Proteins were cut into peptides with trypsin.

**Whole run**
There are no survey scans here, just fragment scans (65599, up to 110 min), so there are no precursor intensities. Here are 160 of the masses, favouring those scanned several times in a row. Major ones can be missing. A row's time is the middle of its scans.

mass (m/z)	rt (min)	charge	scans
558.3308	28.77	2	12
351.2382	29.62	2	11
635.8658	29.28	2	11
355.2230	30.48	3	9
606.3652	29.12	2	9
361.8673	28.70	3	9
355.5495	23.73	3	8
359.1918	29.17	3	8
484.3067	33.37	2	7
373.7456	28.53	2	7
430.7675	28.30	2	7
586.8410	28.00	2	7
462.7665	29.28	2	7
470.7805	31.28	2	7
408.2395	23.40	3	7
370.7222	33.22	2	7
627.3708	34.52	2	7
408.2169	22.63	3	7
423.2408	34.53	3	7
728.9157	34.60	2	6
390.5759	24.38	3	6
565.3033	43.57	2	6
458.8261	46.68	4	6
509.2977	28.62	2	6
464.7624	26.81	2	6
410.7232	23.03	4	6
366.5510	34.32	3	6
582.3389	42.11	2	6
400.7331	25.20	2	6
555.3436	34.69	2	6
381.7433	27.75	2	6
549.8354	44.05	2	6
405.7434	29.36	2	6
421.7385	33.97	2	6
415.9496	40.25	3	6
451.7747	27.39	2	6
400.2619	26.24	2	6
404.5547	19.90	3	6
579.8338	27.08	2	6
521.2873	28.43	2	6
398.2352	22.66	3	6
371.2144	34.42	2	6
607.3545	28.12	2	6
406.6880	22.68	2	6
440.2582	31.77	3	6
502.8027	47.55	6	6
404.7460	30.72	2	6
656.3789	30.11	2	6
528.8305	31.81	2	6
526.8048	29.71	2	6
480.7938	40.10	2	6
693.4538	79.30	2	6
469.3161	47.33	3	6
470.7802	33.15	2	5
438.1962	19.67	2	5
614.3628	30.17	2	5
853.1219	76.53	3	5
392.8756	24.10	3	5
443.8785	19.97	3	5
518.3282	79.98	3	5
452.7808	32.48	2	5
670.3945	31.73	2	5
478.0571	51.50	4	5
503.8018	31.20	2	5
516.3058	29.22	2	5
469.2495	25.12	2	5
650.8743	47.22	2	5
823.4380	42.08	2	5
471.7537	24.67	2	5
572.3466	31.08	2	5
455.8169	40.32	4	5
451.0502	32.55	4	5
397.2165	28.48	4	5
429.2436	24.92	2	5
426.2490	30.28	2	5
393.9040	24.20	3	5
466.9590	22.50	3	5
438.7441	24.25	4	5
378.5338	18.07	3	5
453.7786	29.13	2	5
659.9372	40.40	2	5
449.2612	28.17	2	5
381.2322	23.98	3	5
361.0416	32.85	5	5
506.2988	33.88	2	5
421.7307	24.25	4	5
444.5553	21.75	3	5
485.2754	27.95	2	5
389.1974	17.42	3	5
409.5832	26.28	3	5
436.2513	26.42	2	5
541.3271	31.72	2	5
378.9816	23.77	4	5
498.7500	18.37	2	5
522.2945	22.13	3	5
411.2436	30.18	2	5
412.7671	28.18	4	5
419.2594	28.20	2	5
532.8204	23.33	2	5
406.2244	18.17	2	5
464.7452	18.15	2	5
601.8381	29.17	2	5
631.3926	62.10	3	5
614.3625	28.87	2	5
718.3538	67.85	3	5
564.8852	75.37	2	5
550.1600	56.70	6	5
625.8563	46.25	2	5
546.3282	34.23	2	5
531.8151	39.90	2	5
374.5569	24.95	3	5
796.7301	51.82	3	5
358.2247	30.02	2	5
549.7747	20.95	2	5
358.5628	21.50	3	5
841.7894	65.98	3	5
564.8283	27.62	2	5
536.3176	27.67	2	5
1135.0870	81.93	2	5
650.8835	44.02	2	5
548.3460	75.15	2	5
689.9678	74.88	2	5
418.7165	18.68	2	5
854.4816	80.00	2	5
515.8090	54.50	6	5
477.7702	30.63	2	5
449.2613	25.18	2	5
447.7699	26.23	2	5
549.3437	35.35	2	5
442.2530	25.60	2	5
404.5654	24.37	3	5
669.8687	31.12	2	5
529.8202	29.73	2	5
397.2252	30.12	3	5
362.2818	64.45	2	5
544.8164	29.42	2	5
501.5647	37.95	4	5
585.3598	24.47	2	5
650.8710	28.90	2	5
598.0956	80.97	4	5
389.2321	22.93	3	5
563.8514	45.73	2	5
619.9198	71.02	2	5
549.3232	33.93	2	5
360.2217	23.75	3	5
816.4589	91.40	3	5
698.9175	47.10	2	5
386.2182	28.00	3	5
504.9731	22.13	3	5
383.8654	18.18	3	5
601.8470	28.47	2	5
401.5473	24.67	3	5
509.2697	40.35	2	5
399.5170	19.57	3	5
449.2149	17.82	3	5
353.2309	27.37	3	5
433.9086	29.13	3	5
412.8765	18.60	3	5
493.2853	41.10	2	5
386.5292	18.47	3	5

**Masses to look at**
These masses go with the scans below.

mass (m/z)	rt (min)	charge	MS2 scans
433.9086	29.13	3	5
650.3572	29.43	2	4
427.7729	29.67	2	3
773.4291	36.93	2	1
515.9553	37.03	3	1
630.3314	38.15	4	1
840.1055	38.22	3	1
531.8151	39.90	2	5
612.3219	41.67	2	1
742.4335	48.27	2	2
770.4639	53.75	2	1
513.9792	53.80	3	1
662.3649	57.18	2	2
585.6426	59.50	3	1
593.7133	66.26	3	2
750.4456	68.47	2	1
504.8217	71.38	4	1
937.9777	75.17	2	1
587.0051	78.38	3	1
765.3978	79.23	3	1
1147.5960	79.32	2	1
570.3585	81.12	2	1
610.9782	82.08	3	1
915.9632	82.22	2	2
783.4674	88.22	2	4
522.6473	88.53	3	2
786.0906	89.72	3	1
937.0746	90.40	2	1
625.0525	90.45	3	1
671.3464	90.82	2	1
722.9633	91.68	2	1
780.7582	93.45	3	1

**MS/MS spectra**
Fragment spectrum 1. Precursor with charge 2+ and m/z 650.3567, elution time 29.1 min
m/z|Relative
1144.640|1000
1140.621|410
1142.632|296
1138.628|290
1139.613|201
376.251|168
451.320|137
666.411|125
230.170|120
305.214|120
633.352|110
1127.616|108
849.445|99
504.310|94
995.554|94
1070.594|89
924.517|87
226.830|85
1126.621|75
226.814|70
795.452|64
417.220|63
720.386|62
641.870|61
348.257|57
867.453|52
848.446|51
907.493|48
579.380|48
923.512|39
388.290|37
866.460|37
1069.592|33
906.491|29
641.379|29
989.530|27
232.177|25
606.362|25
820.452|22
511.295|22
Suggested sequence: [TMTpro]-HVLNDNAGR
Chance of being right: 0.60
What each peak is: 305.21: intact tag | 417.22: y4 | 866.46: b5-NH3

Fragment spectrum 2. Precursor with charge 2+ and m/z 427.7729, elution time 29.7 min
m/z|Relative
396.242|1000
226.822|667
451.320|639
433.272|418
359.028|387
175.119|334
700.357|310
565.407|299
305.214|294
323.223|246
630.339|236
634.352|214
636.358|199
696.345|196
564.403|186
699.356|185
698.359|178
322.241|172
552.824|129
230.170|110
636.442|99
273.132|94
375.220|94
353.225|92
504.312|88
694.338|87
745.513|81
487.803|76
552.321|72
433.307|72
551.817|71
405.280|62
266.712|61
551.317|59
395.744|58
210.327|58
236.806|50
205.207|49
Suggested sequence: no peptide assigned

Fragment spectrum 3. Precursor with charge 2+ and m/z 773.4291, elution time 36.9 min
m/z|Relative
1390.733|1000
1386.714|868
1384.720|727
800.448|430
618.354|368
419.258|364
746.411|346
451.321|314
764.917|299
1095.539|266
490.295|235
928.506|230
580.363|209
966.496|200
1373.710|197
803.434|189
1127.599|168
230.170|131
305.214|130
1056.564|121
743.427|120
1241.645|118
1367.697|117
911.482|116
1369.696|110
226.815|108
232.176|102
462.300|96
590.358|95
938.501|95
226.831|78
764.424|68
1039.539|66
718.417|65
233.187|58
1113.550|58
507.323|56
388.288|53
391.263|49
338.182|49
Suggested sequence: [TMTpro]-NAQQGYEK[TMTpro]
Chance of being right: 0.99
What each peak is: 305.21: intact tag | 391.26: a1 | 419.26: b1 | 451.32: y1 | 462.30: a2 | 490.30: b2 | 580.36: y2 | 590.36: a3 | 618.35: b3 | 718.42: a4 | 743.43: y3 | 746.41: b4 | 764.42: precursor-H2O²⁺ | 764.92: precursor-NH3²⁺ | 800.45: y4 | 803.43: b5 | 911.48: y5-NH3 | 928.51: y5 | 938.50: a6 | 966.50: b6 | 1039.54: y6-NH3 | 1056.56: y6 | 1095.54: b7 | 1127.60: y7

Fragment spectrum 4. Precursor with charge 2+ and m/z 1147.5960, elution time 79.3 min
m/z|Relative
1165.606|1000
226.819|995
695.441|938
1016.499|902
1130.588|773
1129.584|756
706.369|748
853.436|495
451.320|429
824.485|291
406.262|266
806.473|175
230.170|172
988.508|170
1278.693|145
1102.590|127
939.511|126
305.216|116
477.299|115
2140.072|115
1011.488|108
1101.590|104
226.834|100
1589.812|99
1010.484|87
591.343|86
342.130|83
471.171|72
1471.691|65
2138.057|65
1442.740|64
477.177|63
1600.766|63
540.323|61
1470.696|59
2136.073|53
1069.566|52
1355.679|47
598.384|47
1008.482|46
Suggested sequence: [TMTpro]-TANDFYIPEDEPFK[TMTpro]
Chance of being right: 0.99
What each peak is: 305.22: intact tag | 342.13: int. PED | 406.26: b1 | 451.32: y1 | 471.17: int. PEDE | 477.30: b2 | 591.34: b3 | 598.38: y2 | 695.44: y3 | 706.37: b4 | 806.47: y4-H2O | 824.49: y4 | 853.44: b5 | 939.51: y5 | 988.51: a6 | 1016.50: b6 | 1101.59: a7 | 1102.59: a7+i | 1129.58: b7 | 1130.59: b7+i | 1165.61: y7 | 1278.69: y8 | 1355.68: b9 | 1470.70: b10 | 1471.69: b10+i

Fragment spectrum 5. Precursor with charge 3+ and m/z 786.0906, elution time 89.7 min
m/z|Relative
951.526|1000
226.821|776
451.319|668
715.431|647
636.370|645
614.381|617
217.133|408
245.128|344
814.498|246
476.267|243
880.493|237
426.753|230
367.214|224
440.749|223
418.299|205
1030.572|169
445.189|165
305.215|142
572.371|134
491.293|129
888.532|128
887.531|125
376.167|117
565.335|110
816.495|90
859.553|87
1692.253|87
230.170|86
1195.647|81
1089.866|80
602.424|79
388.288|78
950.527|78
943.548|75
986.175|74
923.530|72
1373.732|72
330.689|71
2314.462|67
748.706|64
Suggested sequence: [TMTpro]-LM[Oxidation]APFAPFMSEVTYK[TMTpro]
Chance of being right: 0.99
What each peak is: 217.13: int. PF-CO | 245.13: int. PF | 305.22: intact tag | 376.17: int. PFM | 418.30: b1 | 451.32: y1 | 565.34: b2 | 572.37: b3-CH4SO | 614.38: y2 | 636.37: b3 | 715.43: y3 | 814.50: y4 | 816.50: b5-CH4SO | 880.49: b5 | 887.53: b6-CH4SO | 888.53: b6-CH4SO+i | 923.53: a6 | 943.55: y5 | 951.53: b6 | 1030.57: y6 | 1195.65: b8

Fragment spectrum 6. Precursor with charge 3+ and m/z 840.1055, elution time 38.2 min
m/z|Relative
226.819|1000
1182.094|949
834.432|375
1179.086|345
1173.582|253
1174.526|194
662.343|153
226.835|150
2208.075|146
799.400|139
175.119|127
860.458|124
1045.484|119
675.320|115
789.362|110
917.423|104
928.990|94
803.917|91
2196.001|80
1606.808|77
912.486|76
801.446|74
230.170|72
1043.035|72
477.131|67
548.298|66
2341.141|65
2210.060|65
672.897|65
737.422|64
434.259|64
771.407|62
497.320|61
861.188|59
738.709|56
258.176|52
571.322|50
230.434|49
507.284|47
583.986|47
Suggested sequence: [TMTpro]-ENNHLK[TMTpro]EQQNGWQER
Chance of being right: 0.99
What each peak is: 175.12: y1 | 434.26: b1 | 548.30: b2 | 662.34: b3 | 672.90: b6²⁺ | 675.32: y5 | 737.42: b7²⁺ | 771.41: a4 | 789.36: y6 | 799.40: b4 | 801.45: b8²⁺ | 803.92: y10²⁺ | 834.43: precursor-NH3³⁺ | 860.46: y11²⁺ | 912.49: b5 | 917.42: y7 | 928.99: y12²⁺ | 1043.04: y14²⁺ | 1045.48: y8 | 1174.53: y9 | 1606.81: y10

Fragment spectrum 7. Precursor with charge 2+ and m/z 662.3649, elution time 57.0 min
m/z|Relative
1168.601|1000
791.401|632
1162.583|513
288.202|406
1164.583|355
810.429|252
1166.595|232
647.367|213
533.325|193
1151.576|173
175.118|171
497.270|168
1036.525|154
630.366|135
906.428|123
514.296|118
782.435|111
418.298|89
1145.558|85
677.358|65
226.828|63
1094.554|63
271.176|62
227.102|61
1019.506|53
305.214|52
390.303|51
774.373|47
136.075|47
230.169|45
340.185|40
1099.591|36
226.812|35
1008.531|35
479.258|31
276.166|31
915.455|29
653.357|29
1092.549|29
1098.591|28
Suggested sequence: [TMTpro]-IDNYPELR
Chance of being right: 0.99
What each peak is: 136.08: Imm-Y | 175.12: y1 | 227.10: int. PE | 271.18: y2-NH3 | 288.20: y2 | 305.21: intact tag | 340.19: int. PEL | 390.30: a1 | 418.30: b1 | 497.27: y4-NH3 | 514.30: y4 | 533.33: b2 | 647.37: b3 | 653.36: precursor-H2O²⁺ | 677.36: y5 | 774.37: y6-NH3 | 782.44: a4 | 791.40: y6 | 810.43: b4 | 906.43: y7 | 1008.53: a6 | 1019.51: b6-NH3 | 1036.53: b6

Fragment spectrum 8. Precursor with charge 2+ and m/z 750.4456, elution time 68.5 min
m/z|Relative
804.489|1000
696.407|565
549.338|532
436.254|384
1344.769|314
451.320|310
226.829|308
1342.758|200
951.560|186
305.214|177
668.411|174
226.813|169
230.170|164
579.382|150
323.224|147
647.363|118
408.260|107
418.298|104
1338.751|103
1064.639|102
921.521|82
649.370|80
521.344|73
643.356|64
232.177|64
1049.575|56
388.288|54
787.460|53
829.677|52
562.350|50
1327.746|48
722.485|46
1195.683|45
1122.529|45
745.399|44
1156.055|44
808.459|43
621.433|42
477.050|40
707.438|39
Suggested sequence: [TMTpro]-MLFPQQK[TMTpro]
Chance of being right: 0.95
What each peak is: 305.21: intact tag | 408.26: a1 | 436.25: b1 | 451.32: y1 | 521.34: a2 | 549.34: b2 | 562.35: y2-NH3 | 579.38: y2 | 668.41: a3 | 696.41: b3 | 707.44: y3 | 787.46: y4-NH3 | 804.49: y4 | 921.52: b5 | 951.56: y5 | 1049.58: b6 | 1064.64: y6

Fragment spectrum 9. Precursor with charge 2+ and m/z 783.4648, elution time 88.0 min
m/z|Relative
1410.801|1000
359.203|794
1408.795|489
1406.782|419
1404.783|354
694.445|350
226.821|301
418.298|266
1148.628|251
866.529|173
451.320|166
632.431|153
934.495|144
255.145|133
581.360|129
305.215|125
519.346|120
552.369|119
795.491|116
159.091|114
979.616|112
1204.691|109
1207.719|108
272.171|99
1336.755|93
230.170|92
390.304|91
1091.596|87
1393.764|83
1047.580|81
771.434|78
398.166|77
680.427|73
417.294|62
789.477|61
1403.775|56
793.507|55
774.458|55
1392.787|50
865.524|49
Suggested sequence: [TMTpro]-LTIYALLDSPR
Chance of being right: 0.99
What each peak is: 255.15: y2-NH3 | 272.17: y2 | 305.22: intact tag | 359.20: y3 | 390.30: a1 | 418.30: b1 | 519.35: b2 | 632.43: b3 | 771.43: y7 | 774.46: precursor-H2O²⁺ | 795.49: b4 | 866.53: b5 | 934.50: y8 | 979.62: b6 | 1047.58: y9 | 1148.63: y10 | 1207.72: b8

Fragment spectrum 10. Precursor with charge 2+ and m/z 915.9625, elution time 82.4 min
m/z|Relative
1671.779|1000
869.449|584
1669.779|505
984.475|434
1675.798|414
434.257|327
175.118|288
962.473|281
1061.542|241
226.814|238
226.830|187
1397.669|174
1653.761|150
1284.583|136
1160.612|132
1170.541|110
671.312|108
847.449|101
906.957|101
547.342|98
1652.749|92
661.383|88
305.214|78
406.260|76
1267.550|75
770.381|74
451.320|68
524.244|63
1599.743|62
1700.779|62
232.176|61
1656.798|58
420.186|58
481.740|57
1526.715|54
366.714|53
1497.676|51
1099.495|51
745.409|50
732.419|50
Suggested sequence: [TMTpro]-ELNADDVVFSFDR
Chance of being right: 0.99
What each peak is: 175.12: y1 | 305.21: intact tag | 406.26: a1 | 420.19: y3-NH3 | 434.26: b1 | 524.24: y4 | 547.34: b2 | 661.38: b3 | 671.31: y5 | 732.42: b4 | 770.38: y6 | 847.45: b5 | 869.45: y7 | 906.96: precursor-H2O²⁺ | 962.47: b6 | 984.48: y8 | 1061.54: b7 | 1099.50: y9 | 1160.61: b8 | 1170.54: y10 | 1267.55: y11-NH3 | 1284.58: y11 | 1397.67: y12 | 1656.80: b12

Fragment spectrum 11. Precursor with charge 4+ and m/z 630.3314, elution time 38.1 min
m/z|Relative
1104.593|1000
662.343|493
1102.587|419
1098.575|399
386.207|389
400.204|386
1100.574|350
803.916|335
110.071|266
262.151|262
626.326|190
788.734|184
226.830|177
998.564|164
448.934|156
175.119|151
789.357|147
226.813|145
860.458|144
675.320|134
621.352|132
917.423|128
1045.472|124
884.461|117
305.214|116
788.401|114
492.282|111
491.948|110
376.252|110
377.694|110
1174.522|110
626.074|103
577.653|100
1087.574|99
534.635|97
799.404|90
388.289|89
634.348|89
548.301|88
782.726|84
Same neutral mass as scan 6, in a different charge state and at about the same time. Shared peaks include scan 6's y1, y5, y6, y7, y8, y9, y10²⁺ and y11²⁺.
Suggested sequence: [TMTpro]-ENNHLK[TMTpro]EQQNGWQER
Chance of being right: 0.99
What each peak is: 110.07: Imm-H | 175.12: y1 | 305.21: intact tag | 400.20: b4²⁺ | 448.93: b6³⁺ | 491.95: b7³⁺ | 492.28: b7³⁺+i | 534.64: b8³⁺ | 548.30: b2 | 626.07: precursor-NH3⁴⁺ | 626.33: precursor-NH3⁴⁺+i | 634.35: b11³⁺ | 662.34: b3 | 675.32: y5 | 789.36: y6 | 799.40: b4 | 803.92: y10²⁺ | 860.46: y11²⁺ | 917.42: y7 | 1045.47: y8 | 1174.52: y9

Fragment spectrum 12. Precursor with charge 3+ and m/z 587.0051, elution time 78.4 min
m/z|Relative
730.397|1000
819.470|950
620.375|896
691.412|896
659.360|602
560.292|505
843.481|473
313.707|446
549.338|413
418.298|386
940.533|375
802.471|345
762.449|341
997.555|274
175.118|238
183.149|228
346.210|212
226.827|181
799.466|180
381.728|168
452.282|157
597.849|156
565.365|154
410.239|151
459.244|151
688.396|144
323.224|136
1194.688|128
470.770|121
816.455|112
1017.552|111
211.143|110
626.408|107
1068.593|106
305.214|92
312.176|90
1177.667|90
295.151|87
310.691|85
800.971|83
Suggested sequence: [TMTpro]-IMAAAGPLAVTFHR
Chance of being right: 0.99
What each peak is: 175.12: y1 | 183.15: int. PL-CO | 211.14: int. PL | 295.15: y2-NH3 | 305.21: intact tag | 312.18: y2 | 418.30: b1 | 459.24: y3 | 470.77: y8²⁺ | 549.34: b2 | 560.29: y4 | 620.38: b3 | 659.36: y5 | 691.41: b4 | 730.40: y6 | 762.45: b5 | 819.47: b6 | 843.48: y7 | 940.53: y8 | 997.56: y9 | 1068.59: y10

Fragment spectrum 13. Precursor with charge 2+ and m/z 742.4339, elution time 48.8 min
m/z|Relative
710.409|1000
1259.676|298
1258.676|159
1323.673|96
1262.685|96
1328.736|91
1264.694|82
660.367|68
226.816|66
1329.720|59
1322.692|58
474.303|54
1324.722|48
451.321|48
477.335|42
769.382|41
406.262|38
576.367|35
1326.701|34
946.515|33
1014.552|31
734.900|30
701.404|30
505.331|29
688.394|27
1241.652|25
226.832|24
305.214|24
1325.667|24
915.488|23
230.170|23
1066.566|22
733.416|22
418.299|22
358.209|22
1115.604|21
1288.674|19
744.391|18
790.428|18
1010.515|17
Suggested sequence: [TMTpro]-LEGGEGSVK[TMTpro]
Chance of being right: 0.90
What each peak is: 305.21: intact tag | 418.30: b1 | 451.32: y1 | 576.37: a3 | 733.42: precursor-H2O²⁺ | 790.43: b5 | 1066.57: y8

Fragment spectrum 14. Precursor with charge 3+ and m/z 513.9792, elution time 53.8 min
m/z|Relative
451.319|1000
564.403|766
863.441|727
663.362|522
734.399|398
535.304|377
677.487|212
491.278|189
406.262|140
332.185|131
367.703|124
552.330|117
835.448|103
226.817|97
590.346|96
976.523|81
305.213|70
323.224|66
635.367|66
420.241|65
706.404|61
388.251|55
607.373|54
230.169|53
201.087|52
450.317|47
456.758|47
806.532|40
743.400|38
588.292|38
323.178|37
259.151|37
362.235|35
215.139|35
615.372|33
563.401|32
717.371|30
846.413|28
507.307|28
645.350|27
Suggested sequence: [TMTpro]-TEQAEIIK[TMTpro]
Chance of being right: 0.99
What each peak is: 201.09: int. AE | 305.21: intact tag | 406.26: b1 | 451.32: y1 | 507.31: a2 | 535.30: b2 | 564.40: y2 | 635.37: a3 | 645.35: b3-H2O | 663.36: b3 | 677.49: y3 | 706.40: a4 | 717.37: b4-NH3 | 734.40: b4 | 806.53: y4 | 835.45: a5 | 846.41: b5-NH3 | 863.44: b5 | 976.52: b6

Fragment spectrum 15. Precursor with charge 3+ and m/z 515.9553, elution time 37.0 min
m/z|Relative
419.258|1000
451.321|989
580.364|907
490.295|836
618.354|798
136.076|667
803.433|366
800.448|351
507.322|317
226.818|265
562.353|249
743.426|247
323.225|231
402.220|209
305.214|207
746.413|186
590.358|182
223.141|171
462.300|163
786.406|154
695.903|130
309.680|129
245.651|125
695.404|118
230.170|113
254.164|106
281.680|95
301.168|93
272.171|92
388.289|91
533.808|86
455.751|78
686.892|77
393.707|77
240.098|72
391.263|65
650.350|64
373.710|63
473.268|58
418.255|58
The same neutral mass as scan 3, at another charge and at about the same time. The peaks in common include that scan's b2, b3, b4, b5, y1, y2, y3 and y4.
Suggested sequence: [TMTpro]-NAQQGYEK[TMTpro]
Chance of being right: 0.99
What each peak is: 136.08: Imm-Y | 281.68: y2-H2O²⁺ | 305.21: intact tag | 391.26: a1 | 419.26: b1 | 451.32: y1 | 455.75: y5-H2O²⁺ | 462.30: a2 | 473.27: b2-NH3 | 490.30: b2 | 562.35: y2-H2O | 580.36: y2 | 590.36: a3 | 618.35: b3 | 743.43: y3 | 746.41: b4 | 786.41: b5-NH3 | 800.45: y4 | 803.43: b5

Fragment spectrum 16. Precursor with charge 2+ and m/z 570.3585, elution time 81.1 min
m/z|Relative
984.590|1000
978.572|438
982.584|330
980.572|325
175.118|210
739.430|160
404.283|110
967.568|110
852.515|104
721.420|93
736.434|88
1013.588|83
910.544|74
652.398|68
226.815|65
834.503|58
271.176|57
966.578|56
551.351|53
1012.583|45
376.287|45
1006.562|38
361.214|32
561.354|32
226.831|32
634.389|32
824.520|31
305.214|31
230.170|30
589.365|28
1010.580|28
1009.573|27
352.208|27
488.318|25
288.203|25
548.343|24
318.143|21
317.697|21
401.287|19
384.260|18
Suggested sequence: [TMTpro]-VFTSLLR
Chance of being right: 0.99
What each peak is: 175.12: y1 | 271.18: y2-NH3 | 288.20: y2 | 305.21: intact tag | 376.29: a1 | 384.26: y3-NH3 | 401.29: y3 | 404.28: b1 | 488.32: y4 | 551.35: b2 | 561.35: precursor-H2O²⁺ | 589.37: y5 | 634.39: b3-H2O | 652.40: b3 | 721.42: b4-H2O | 736.43: y6 | 739.43: b4 | 824.52: a5 | 834.50: b5-H2O | 852.52: b5

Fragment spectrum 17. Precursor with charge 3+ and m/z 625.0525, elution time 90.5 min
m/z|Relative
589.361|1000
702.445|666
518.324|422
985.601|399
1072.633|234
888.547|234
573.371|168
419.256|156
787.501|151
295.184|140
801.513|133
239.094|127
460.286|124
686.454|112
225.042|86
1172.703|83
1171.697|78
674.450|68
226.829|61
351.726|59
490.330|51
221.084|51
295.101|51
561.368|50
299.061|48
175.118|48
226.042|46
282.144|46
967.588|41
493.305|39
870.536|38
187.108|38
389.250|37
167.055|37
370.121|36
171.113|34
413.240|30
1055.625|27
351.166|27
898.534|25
Suggested sequence: [TMTpro]-NVAIVSPTTLLATLR
Chance of being right: 0.99
What each peak is: 171.11: int. VA | 175.12: y1 | 187.11: int. VS | 389.25: y3 | 413.24: int. PTTL | 419.26: b1 | 460.29: y4 | 490.33: a2 | 493.31: y9²⁺ | 518.32: b2 | 561.37: a3 | 573.37: y5 | 589.36: b3 | 674.45: a4 | 686.45: y6 | 702.45: b4 | 787.50: y7 | 801.51: b5 | 870.54: b6-H2O | 888.55: b6 | 967.59: b7-H2O | 985.60: b7 | 1072.63: y10 | 1171.70: y11 | 1172.70: y11+i

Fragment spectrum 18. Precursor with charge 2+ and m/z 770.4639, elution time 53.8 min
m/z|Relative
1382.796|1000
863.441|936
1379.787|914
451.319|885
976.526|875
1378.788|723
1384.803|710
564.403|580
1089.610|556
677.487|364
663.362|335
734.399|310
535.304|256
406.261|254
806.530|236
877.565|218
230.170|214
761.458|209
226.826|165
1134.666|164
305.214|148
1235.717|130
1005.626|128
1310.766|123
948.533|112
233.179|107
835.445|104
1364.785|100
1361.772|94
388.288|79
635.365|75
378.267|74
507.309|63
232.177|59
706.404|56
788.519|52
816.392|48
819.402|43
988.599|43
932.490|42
The same neutral mass as scan 14, in a different charge state and at about the same time. Shared peaks include scan 14's b3, b4, b5, b6, y1, y2, y3 and y4.
Suggested sequence: [TMTpro]-TEQAEIIK[TMTpro]
Chance of being right: 0.99
What each peak is: 305.21: intact tag | 378.27: a1 | 406.26: b1 | 451.32: y1 | 507.31: a2 | 535.30: b2 | 564.40: y2 | 635.37: a3 | 663.36: b3 | 677.49: y3 | 706.40: a4 | 734.40: b4 | 761.46: precursor-H2O²⁺ | 788.52: y4-H2O | 806.53: y4 | 835.45: a5 | 863.44: b5 | 877.57: y5 | 948.53: a6 | 976.53: b6 | 988.60: y6-NH3 | 1005.63: y6 | 1089.61: b7 | 1134.67: y7

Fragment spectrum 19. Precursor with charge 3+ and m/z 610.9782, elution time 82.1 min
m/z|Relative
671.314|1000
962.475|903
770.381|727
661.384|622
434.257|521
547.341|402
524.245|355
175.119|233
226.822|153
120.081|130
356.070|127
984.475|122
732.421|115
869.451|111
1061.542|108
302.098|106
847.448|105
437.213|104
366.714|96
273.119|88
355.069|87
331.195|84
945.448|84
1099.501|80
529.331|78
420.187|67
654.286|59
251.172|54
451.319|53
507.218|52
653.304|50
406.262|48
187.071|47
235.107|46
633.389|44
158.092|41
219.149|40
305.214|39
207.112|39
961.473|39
Same neutral mass as scan 10, in a different charge state and at about the same time. Shared peaks include that scan's b7, y1, y4, y5, y6, y7, y8 and y9.
Suggested sequence: [TMTpro]-ELNADDVVFSFDR
Chance of being right: 0.99
What each peak is: 120.08: Imm-F | 158.09: y1-NH3 | 175.12: y1 | 187.07: int. AD | 207.11: int. FS-CO | 235.11: int. FS | 273.12: y2-NH3 | 302.10: int. ADD | 305.21: intact tag | 406.26: a1 | 420.19: y3-NH3 | 434.26: b1 | 437.21: y3 | 507.22: y4-NH3 | 524.25: y4 | 529.33: b2-H2O | 547.34: b2 | 633.39: a3 | 653.30: y5-H2O | 654.29: y5-NH3 | 661.38: b3 | 671.31: y5 | 732.42: b4 | 770.38: y6 | 847.45: b5 | 869.45: y7 | 945.45: b6-NH3 | 962.48: b6 | 984.48: y8 | 1061.54: b7 | 1099.50: y9

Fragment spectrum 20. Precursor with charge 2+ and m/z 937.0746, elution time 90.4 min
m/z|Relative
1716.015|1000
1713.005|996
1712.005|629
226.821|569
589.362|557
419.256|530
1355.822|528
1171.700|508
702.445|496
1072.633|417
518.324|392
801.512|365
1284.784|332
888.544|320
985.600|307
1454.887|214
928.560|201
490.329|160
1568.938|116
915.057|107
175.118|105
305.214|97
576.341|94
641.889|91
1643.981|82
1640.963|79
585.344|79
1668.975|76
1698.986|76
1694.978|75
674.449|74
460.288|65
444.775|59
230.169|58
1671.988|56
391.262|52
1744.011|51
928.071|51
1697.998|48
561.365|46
The same neutral mass as scan 17, in a different charge state and at about the same time. Shared peaks include that scan's b4, b5, b6, b7, y1, y4, y10 and y11.
Suggested sequence: [TMTpro]-NVAIVSPTTLLATLR
Chance of being right: 0.99
What each peak is: 175.12: y1 | 305.21: intact tag | 391.26: a1 | 419.26: b1 | 444.78: y8²⁺ | 460.29: y4 | 490.33: a2 | 518.32: b2 | 561.37: a3 | 589.36: b3 | 674.45: a4 | 702.45: b4 | 801.51: b5 | 888.54: b6 | 928.07: precursor-H2O²⁺ | 928.56: precursor-NH3²⁺ | 985.60: b7 | 1072.63: y10 | 1171.70: y11 | 1284.78: y12 | 1355.82: y13 | 1454.89: y14

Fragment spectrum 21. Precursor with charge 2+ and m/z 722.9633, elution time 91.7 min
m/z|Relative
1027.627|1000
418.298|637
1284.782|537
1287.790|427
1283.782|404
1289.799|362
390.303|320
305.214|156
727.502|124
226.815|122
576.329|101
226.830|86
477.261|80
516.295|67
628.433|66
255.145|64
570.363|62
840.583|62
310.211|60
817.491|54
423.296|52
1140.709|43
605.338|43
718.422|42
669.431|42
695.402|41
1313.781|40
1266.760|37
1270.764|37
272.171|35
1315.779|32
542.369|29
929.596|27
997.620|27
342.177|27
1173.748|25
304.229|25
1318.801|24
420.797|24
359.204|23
Suggested sequence: [TMTpro]-IPLVLFVSPR
Chance of being right: 0.99
What each peak is: 255.15: y2-NH3 | 272.17: y2 | 305.21: intact tag | 310.21: int. PLV | 342.18: y3-NH3 | 359.20: y3 | 390.30: a1 | 418.30: b1 | 423.30: int. PLVL | 570.36: int. PLVLF | 605.34: y5 | 628.43: b3 | 669.43: int. PLVLFV | 718.42: y6 | 727.50: b4 | 817.49: y7 | 840.58: b5 | 1027.63: y9 | 1173.75: b8

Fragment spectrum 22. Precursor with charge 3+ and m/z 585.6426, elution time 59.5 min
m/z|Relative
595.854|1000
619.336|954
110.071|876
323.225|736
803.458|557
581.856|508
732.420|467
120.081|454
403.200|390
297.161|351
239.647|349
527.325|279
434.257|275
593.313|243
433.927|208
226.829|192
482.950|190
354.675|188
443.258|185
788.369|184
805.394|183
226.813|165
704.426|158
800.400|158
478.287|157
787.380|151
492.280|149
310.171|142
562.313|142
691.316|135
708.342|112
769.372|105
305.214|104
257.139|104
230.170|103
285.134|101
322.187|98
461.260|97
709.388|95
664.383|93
Suggested sequence: [TMTpro]-EQGIAFPN[Deamidated]DFRR
Chance of being right: 0.98
What each peak is: 120.08: Imm-F | 239.65: y3²⁺ | 297.16: y4²⁺ | 305.21: intact tag | 354.68: y5²⁺ | 403.20: y6²⁺ | 434.26: b1 | 461.26: y3-NH3 | 478.29: y3 | 562.31: b2 | 593.31: y4 | 619.34: b3 | 691.32: y5-NH3 | 704.43: a4 | 708.34: y5 | 732.42: b4 | 787.38: y6-H2O | 788.37: y6-NH3 | 803.46: b5 | 805.39: y6

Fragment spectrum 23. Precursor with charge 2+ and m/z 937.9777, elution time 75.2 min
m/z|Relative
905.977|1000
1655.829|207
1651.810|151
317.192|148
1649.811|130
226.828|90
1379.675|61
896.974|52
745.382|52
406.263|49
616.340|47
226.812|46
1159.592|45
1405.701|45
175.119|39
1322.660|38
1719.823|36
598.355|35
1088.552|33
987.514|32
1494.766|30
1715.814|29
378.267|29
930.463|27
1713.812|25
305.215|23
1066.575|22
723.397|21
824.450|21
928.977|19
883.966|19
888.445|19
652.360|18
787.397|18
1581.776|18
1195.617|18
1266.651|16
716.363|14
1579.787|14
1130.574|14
Suggested sequence: [TMTpro]-TM[Oxidation]YATLEEAIDAAR
Chance of being right: 0.99
What each peak is: 175.12: y1 | 305.22: intact tag | 317.19: y3 | 378.27: a1 | 406.26: b1 | 616.34: y6 | 652.36: b3-CH4SO | 716.36: b3 | 723.40: b4-CH4SO | 745.38: y7 | 787.40: b4 | 824.45: b5-CH4SO | 888.45: b5 | 905.98: precursor-CH4SO²⁺ | 928.98: precursor-H2O²⁺ | 987.51: y9 | 1066.58: b7-CH4SO | 1088.55: y10 | 1130.57: b7 | 1159.59: y11 | 1195.62: b8-CH4SO | 1266.65: b9-CH4SO | 1322.66: y12 | 1405.70: y13-CH4SO | 1494.77: b11-CH4SO

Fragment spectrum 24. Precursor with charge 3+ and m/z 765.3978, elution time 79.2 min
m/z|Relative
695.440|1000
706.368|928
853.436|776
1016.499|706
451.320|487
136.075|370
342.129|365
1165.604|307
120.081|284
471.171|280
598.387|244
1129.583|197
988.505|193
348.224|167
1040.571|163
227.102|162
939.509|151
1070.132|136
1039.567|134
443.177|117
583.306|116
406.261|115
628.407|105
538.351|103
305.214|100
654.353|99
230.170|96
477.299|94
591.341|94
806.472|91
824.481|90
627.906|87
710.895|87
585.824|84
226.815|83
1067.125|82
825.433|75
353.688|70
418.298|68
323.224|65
The same neutral mass as scan 4, at another charge and at about the same time. Shared peaks include that scan's b6, b7, y1, y2, y3, y4, y5 and y7.
Suggested sequence: [TMTpro]-TANDFYIPEDEPFK[TMTpro]
Chance of being right: 0.99
What each peak is: 120.08: Imm-F | 136.08: Imm-Y | 227.10: int. PE | 305.21: intact tag | 342.13: int. PED | 348.22: y3²⁺ | 406.26: b1 | 451.32: y1 | 471.17: int. PEDE | 477.30: b2 | 583.31: y7²⁺ | 591.34: b3 | 598.39: y2 | 695.44: y3 | 706.37: b4 | 806.47: y4-H2O | 824.48: y4 | 853.44: b5 | 939.51: y5 | 988.51: a6 | 1016.50: b6 | 1129.58: b7 | 1165.60: y7

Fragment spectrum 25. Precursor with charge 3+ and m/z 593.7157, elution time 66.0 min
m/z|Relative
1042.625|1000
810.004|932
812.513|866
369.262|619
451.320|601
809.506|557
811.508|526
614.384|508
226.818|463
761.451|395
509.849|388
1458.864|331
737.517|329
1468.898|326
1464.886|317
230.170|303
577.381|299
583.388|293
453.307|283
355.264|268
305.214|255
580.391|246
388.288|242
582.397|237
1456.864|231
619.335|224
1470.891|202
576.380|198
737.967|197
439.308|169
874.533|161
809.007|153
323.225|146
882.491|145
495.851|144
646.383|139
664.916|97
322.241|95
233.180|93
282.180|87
Suggested sequence: [TMTpro]-K[TMTpro]PALFYK[TMTpro]
Chance of being right: 0.99
What each peak is: 282.18: int. PAL | 305.21: intact tag | 369.26: b1²⁺ | 451.32: y1 | 453.31: b3²⁺ | 509.85: b4²⁺ | 583.39: b5²⁺ | 614.38: y2 | 664.92: b6²⁺ | 737.52: b1 | 761.45: y3 | 874.53: y4 | 1042.63: y6

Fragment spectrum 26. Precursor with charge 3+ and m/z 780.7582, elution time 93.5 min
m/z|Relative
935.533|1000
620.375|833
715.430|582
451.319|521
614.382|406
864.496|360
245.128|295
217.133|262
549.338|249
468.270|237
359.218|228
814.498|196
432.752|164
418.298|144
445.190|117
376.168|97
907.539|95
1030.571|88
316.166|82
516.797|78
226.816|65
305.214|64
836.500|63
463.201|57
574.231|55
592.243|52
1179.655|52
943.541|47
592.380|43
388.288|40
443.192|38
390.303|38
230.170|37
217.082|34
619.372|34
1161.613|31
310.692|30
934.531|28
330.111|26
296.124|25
Relative to scan 5, the neutral mass is about 16.00 Da lighter. Shared peaks include that scan's b1, y1, y2, y3, y4, y5 and y6. Shifted by that mass: scan 5's b2 to 549.34, b3 to 620.38, b5 to 864.50, b6 to 935.53, b8 to 1179.66.
Suggested sequence: [TMTpro]-LMAPFAPFMSEVTYK[TMTpro]
Chance of being right: 0.98
What each peak is: 217.08: int. SE | 217.13: int. PF-CO | 245.13: int. PF | 305.21: intact tag | 316.17: int. APF | 376.17: int. PFM | 390.30: a1 | 418.30: b1 | 451.32: y1 | 463.20: int. PFMS | 549.34: b2 | 592.24: int. PFMSE | 592.38: a3 | 614.38: y2 | 620.38: b3 | 715.43: y3 | 814.50: y4 | 836.50: a5 | 864.50: b5 | 907.54: a6 | 935.53: b6 | 943.54: y5 | 1030.57: y6 | 1161.61: y7 | 1179.66: b8

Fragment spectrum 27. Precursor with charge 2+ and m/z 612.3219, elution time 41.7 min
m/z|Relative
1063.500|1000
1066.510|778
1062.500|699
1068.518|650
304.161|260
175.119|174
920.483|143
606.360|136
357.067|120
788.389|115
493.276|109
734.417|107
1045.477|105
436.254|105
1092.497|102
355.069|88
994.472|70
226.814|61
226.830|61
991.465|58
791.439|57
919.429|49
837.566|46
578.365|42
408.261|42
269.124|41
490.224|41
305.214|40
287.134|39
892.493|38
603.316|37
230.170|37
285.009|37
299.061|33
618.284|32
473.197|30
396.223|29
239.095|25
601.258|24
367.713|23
Suggested sequence: [TMTpro]-MGLQGEER
Chance of being right: 0.99
What each peak is: 175.12: y1 | 287.13: y2-NH3 | 304.16: y2 | 305.21: intact tag | 408.26: a1 | 436.25: b1 | 473.20: y4-NH3 | 490.22: y4 | 493.28: b2 | 578.37: a3 | 601.26: y5-NH3 | 603.32: precursor-H2O²⁺ | 606.36: b3 | 618.28: y5 | 734.42: b4 | 788.39: y7 | 791.44: b5 | 920.48: b6

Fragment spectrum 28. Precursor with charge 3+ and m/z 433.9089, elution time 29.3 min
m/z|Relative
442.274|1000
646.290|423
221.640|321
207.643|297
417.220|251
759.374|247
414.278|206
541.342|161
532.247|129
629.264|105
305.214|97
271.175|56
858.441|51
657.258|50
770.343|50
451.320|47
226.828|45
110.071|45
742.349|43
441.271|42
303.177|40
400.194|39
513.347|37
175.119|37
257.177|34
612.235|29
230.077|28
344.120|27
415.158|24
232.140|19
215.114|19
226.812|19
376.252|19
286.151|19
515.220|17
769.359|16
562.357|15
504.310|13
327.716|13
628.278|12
Suggested sequence: [TMTpro]-HVLNDNAGR
Chance of being right: 0.99
What each peak is: 110.07: Imm-H | 175.12: y1 | 215.11: y2-NH3 | 221.64: b1²⁺ | 230.08: int. ND | 232.14: y2 | 271.18: b2²⁺ | 286.15: y3-NH3 | 303.18: y3 | 305.21: intact tag | 327.72: b3²⁺ | 344.12: int. NDN | 400.19: y4-NH3 | 414.28: a1 | 415.16: int. NDNA | 417.22: y4 | 442.27: b1 | 513.35: a2 | 515.22: y5-NH3 | 532.25: y5 | 541.34: b2 | 628.28: y6-H2O | 629.26: y6-NH3 | 646.29: y6 | 742.35: y7-NH3 | 759.37: y7 | 858.44: y8

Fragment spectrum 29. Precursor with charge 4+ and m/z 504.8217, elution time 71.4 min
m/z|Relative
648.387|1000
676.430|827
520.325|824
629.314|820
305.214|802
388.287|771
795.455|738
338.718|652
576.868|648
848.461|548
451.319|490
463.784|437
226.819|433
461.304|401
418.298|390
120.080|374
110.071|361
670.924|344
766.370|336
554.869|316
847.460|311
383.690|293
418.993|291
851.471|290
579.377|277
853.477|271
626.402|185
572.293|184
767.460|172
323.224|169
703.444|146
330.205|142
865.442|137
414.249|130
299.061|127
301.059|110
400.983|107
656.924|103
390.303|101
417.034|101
Suggested sequence: [TMTpro]-ITEFIK[TMTpro]PQK[TMTpro]
Chance of being right: 0.99
What each peak is: 120.08: Imm-F | 305.21: intact tag | 330.21: y3-NH3²⁺ | 338.72: y3²⁺ | 390.30: a1 | 418.30: b1 | 451.32: y1 | 554.87: y4²⁺ | 579.38: y2 | 648.39: b3 | 670.92: b6²⁺ | 676.43: y3 | 767.46: a4 | 795.46: b4

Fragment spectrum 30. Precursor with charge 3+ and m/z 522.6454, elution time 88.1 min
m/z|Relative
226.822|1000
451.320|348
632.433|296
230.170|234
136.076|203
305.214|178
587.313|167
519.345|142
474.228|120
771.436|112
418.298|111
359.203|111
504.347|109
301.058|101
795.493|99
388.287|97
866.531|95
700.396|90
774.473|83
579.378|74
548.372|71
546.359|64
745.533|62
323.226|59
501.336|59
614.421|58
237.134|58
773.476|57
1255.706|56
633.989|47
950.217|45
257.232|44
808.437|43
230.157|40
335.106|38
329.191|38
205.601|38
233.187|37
The same neutral mass as scan 9, at another charge and at about the same time. Recurring here: that scan's b1, b2, b3, b4, b5, y3 and y7.
Suggested sequence: [TMTpro]-LTIYALLDSPR
Chance of being right: 0.99
What each peak is: 136.08: Imm-Y | 305.21: intact tag | 359.20: y3 | 418.30: b1 | 474.23: y4 | 501.34: b2-H2O | 519.35: b2 | 587.31: y5 | 614.42: b3-H2O | 632.43: b3 | 700.40: y6 | 771.44: y7 | 795.49: b4 | 866.53: b5

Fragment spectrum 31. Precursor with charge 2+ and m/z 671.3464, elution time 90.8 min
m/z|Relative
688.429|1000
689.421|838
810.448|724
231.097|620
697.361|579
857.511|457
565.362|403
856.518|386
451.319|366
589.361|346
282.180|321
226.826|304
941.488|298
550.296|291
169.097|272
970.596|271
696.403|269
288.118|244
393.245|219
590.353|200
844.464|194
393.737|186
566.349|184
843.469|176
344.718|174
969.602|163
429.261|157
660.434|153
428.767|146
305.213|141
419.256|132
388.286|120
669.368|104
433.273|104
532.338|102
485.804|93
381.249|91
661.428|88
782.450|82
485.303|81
Suggested sequence: [TMTpro]-NMFLMLGPD
Chance of being right: 0.99
What each peak is: 231.10: y2 | 288.12: y3 | 305.21: intact tag | 419.26: b1 | 550.30: b2 | 669.37: a3 | 697.36: b3 | 782.45: a4 | 810.45: b4 | 941.49: b5

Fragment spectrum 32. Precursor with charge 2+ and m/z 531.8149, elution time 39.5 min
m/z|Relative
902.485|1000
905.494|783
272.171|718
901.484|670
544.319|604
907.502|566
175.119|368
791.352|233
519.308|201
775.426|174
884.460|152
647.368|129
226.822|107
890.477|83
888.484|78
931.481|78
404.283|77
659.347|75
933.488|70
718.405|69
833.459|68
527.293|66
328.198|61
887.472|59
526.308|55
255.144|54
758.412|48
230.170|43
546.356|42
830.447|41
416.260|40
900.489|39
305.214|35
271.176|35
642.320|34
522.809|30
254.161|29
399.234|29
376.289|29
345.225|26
Suggested sequence: [TMTpro]-VDQAGLR
Chance of being right: 0.99
What each peak is: 175.12: y1 | 271.18: y2-NH3 | 305.21: intact tag | 328.20: y3-NH3 | 345.23: y3 | 376.29: a1 | 399.23: y4-NH3 | 404.28: b1 | 416.26: y4 | 519.31: b2 | 522.81: precursor-H2O²⁺ | 527.29: y5-NH3 | 544.32: y5 | 642.32: y6-NH3 | 647.37: b3 | 659.35: y6 | 718.41: b4 | 775.43: b5

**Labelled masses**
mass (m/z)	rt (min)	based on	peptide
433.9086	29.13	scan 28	[TMTpro]-HVLNDNAGR
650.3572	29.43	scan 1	[TMTpro]-HVLNDNAGR (uncertain)
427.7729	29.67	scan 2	unlabelled
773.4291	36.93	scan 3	[TMTpro]-NAQQGYEK[TMTpro]
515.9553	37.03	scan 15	[TMTpro]-NAQQGYEK[TMTpro]
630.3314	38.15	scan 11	[TMTpro]-ENNHLK[TMTpro]EQQNGWQER
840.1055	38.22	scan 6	[TMTpro]-ENNHLK[TMTpro]EQQNGWQER
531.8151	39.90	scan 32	[TMTpro]-VDQAGLR
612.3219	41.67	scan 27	[TMTpro]-MGLQGEER
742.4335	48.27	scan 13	[TMTpro]-LEGGEGSVK[TMTpro]
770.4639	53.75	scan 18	[TMTpro]-TEQAEIIK[TMTpro]
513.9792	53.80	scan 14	[TMTpro]-TEQAEIIK[TMTpro]
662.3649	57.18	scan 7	[TMTpro]-IDNYPELR
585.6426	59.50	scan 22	[TMTpro]-EQGIAFPN[Deamidated]DFRR
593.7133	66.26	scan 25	[TMTpro]-K[TMTpro]PALFYK[TMTpro]
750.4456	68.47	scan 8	[TMTpro]-MLFPQQK[TMTpro]
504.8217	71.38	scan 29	[TMTpro]-ITEFIK[TMTpro]PQK[TMTpro]
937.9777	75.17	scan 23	[TMTpro]-TM[Oxidation]YATLEEAIDAAR
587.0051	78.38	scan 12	[TMTpro]-IMAAAGPLAVTFHR
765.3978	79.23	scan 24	[TMTpro]-TANDFYIPEDEPFK[TMTpro]
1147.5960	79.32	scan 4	[TMTpro]-TANDFYIPEDEPFK[TMTpro]
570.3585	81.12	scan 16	[TMTpro]-VFTSLLR
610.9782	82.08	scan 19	[TMTpro]-ELNADDVVFSFDR
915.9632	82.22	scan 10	[TMTpro]-ELNADDVVFSFDR
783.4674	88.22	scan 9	[TMTpro]-LTIYALLDSPR
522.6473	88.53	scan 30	[TMTpro]-LTIYALLDSPR
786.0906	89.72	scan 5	[TMTpro]-LM[Oxidation]APFAPFMSEVTYK[TMTpro]
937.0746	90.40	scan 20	[TMTpro]-NVAIVSPTTLLATLR
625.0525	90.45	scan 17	[TMTpro]-NVAIVSPTTLLATLR
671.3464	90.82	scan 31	[TMTpro]-NMFLMLGPD
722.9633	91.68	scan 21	[TMTpro]-IPLVLFVSPR
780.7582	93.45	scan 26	[TMTpro]-LMAPFAPFMSEVTYK[TMTpro]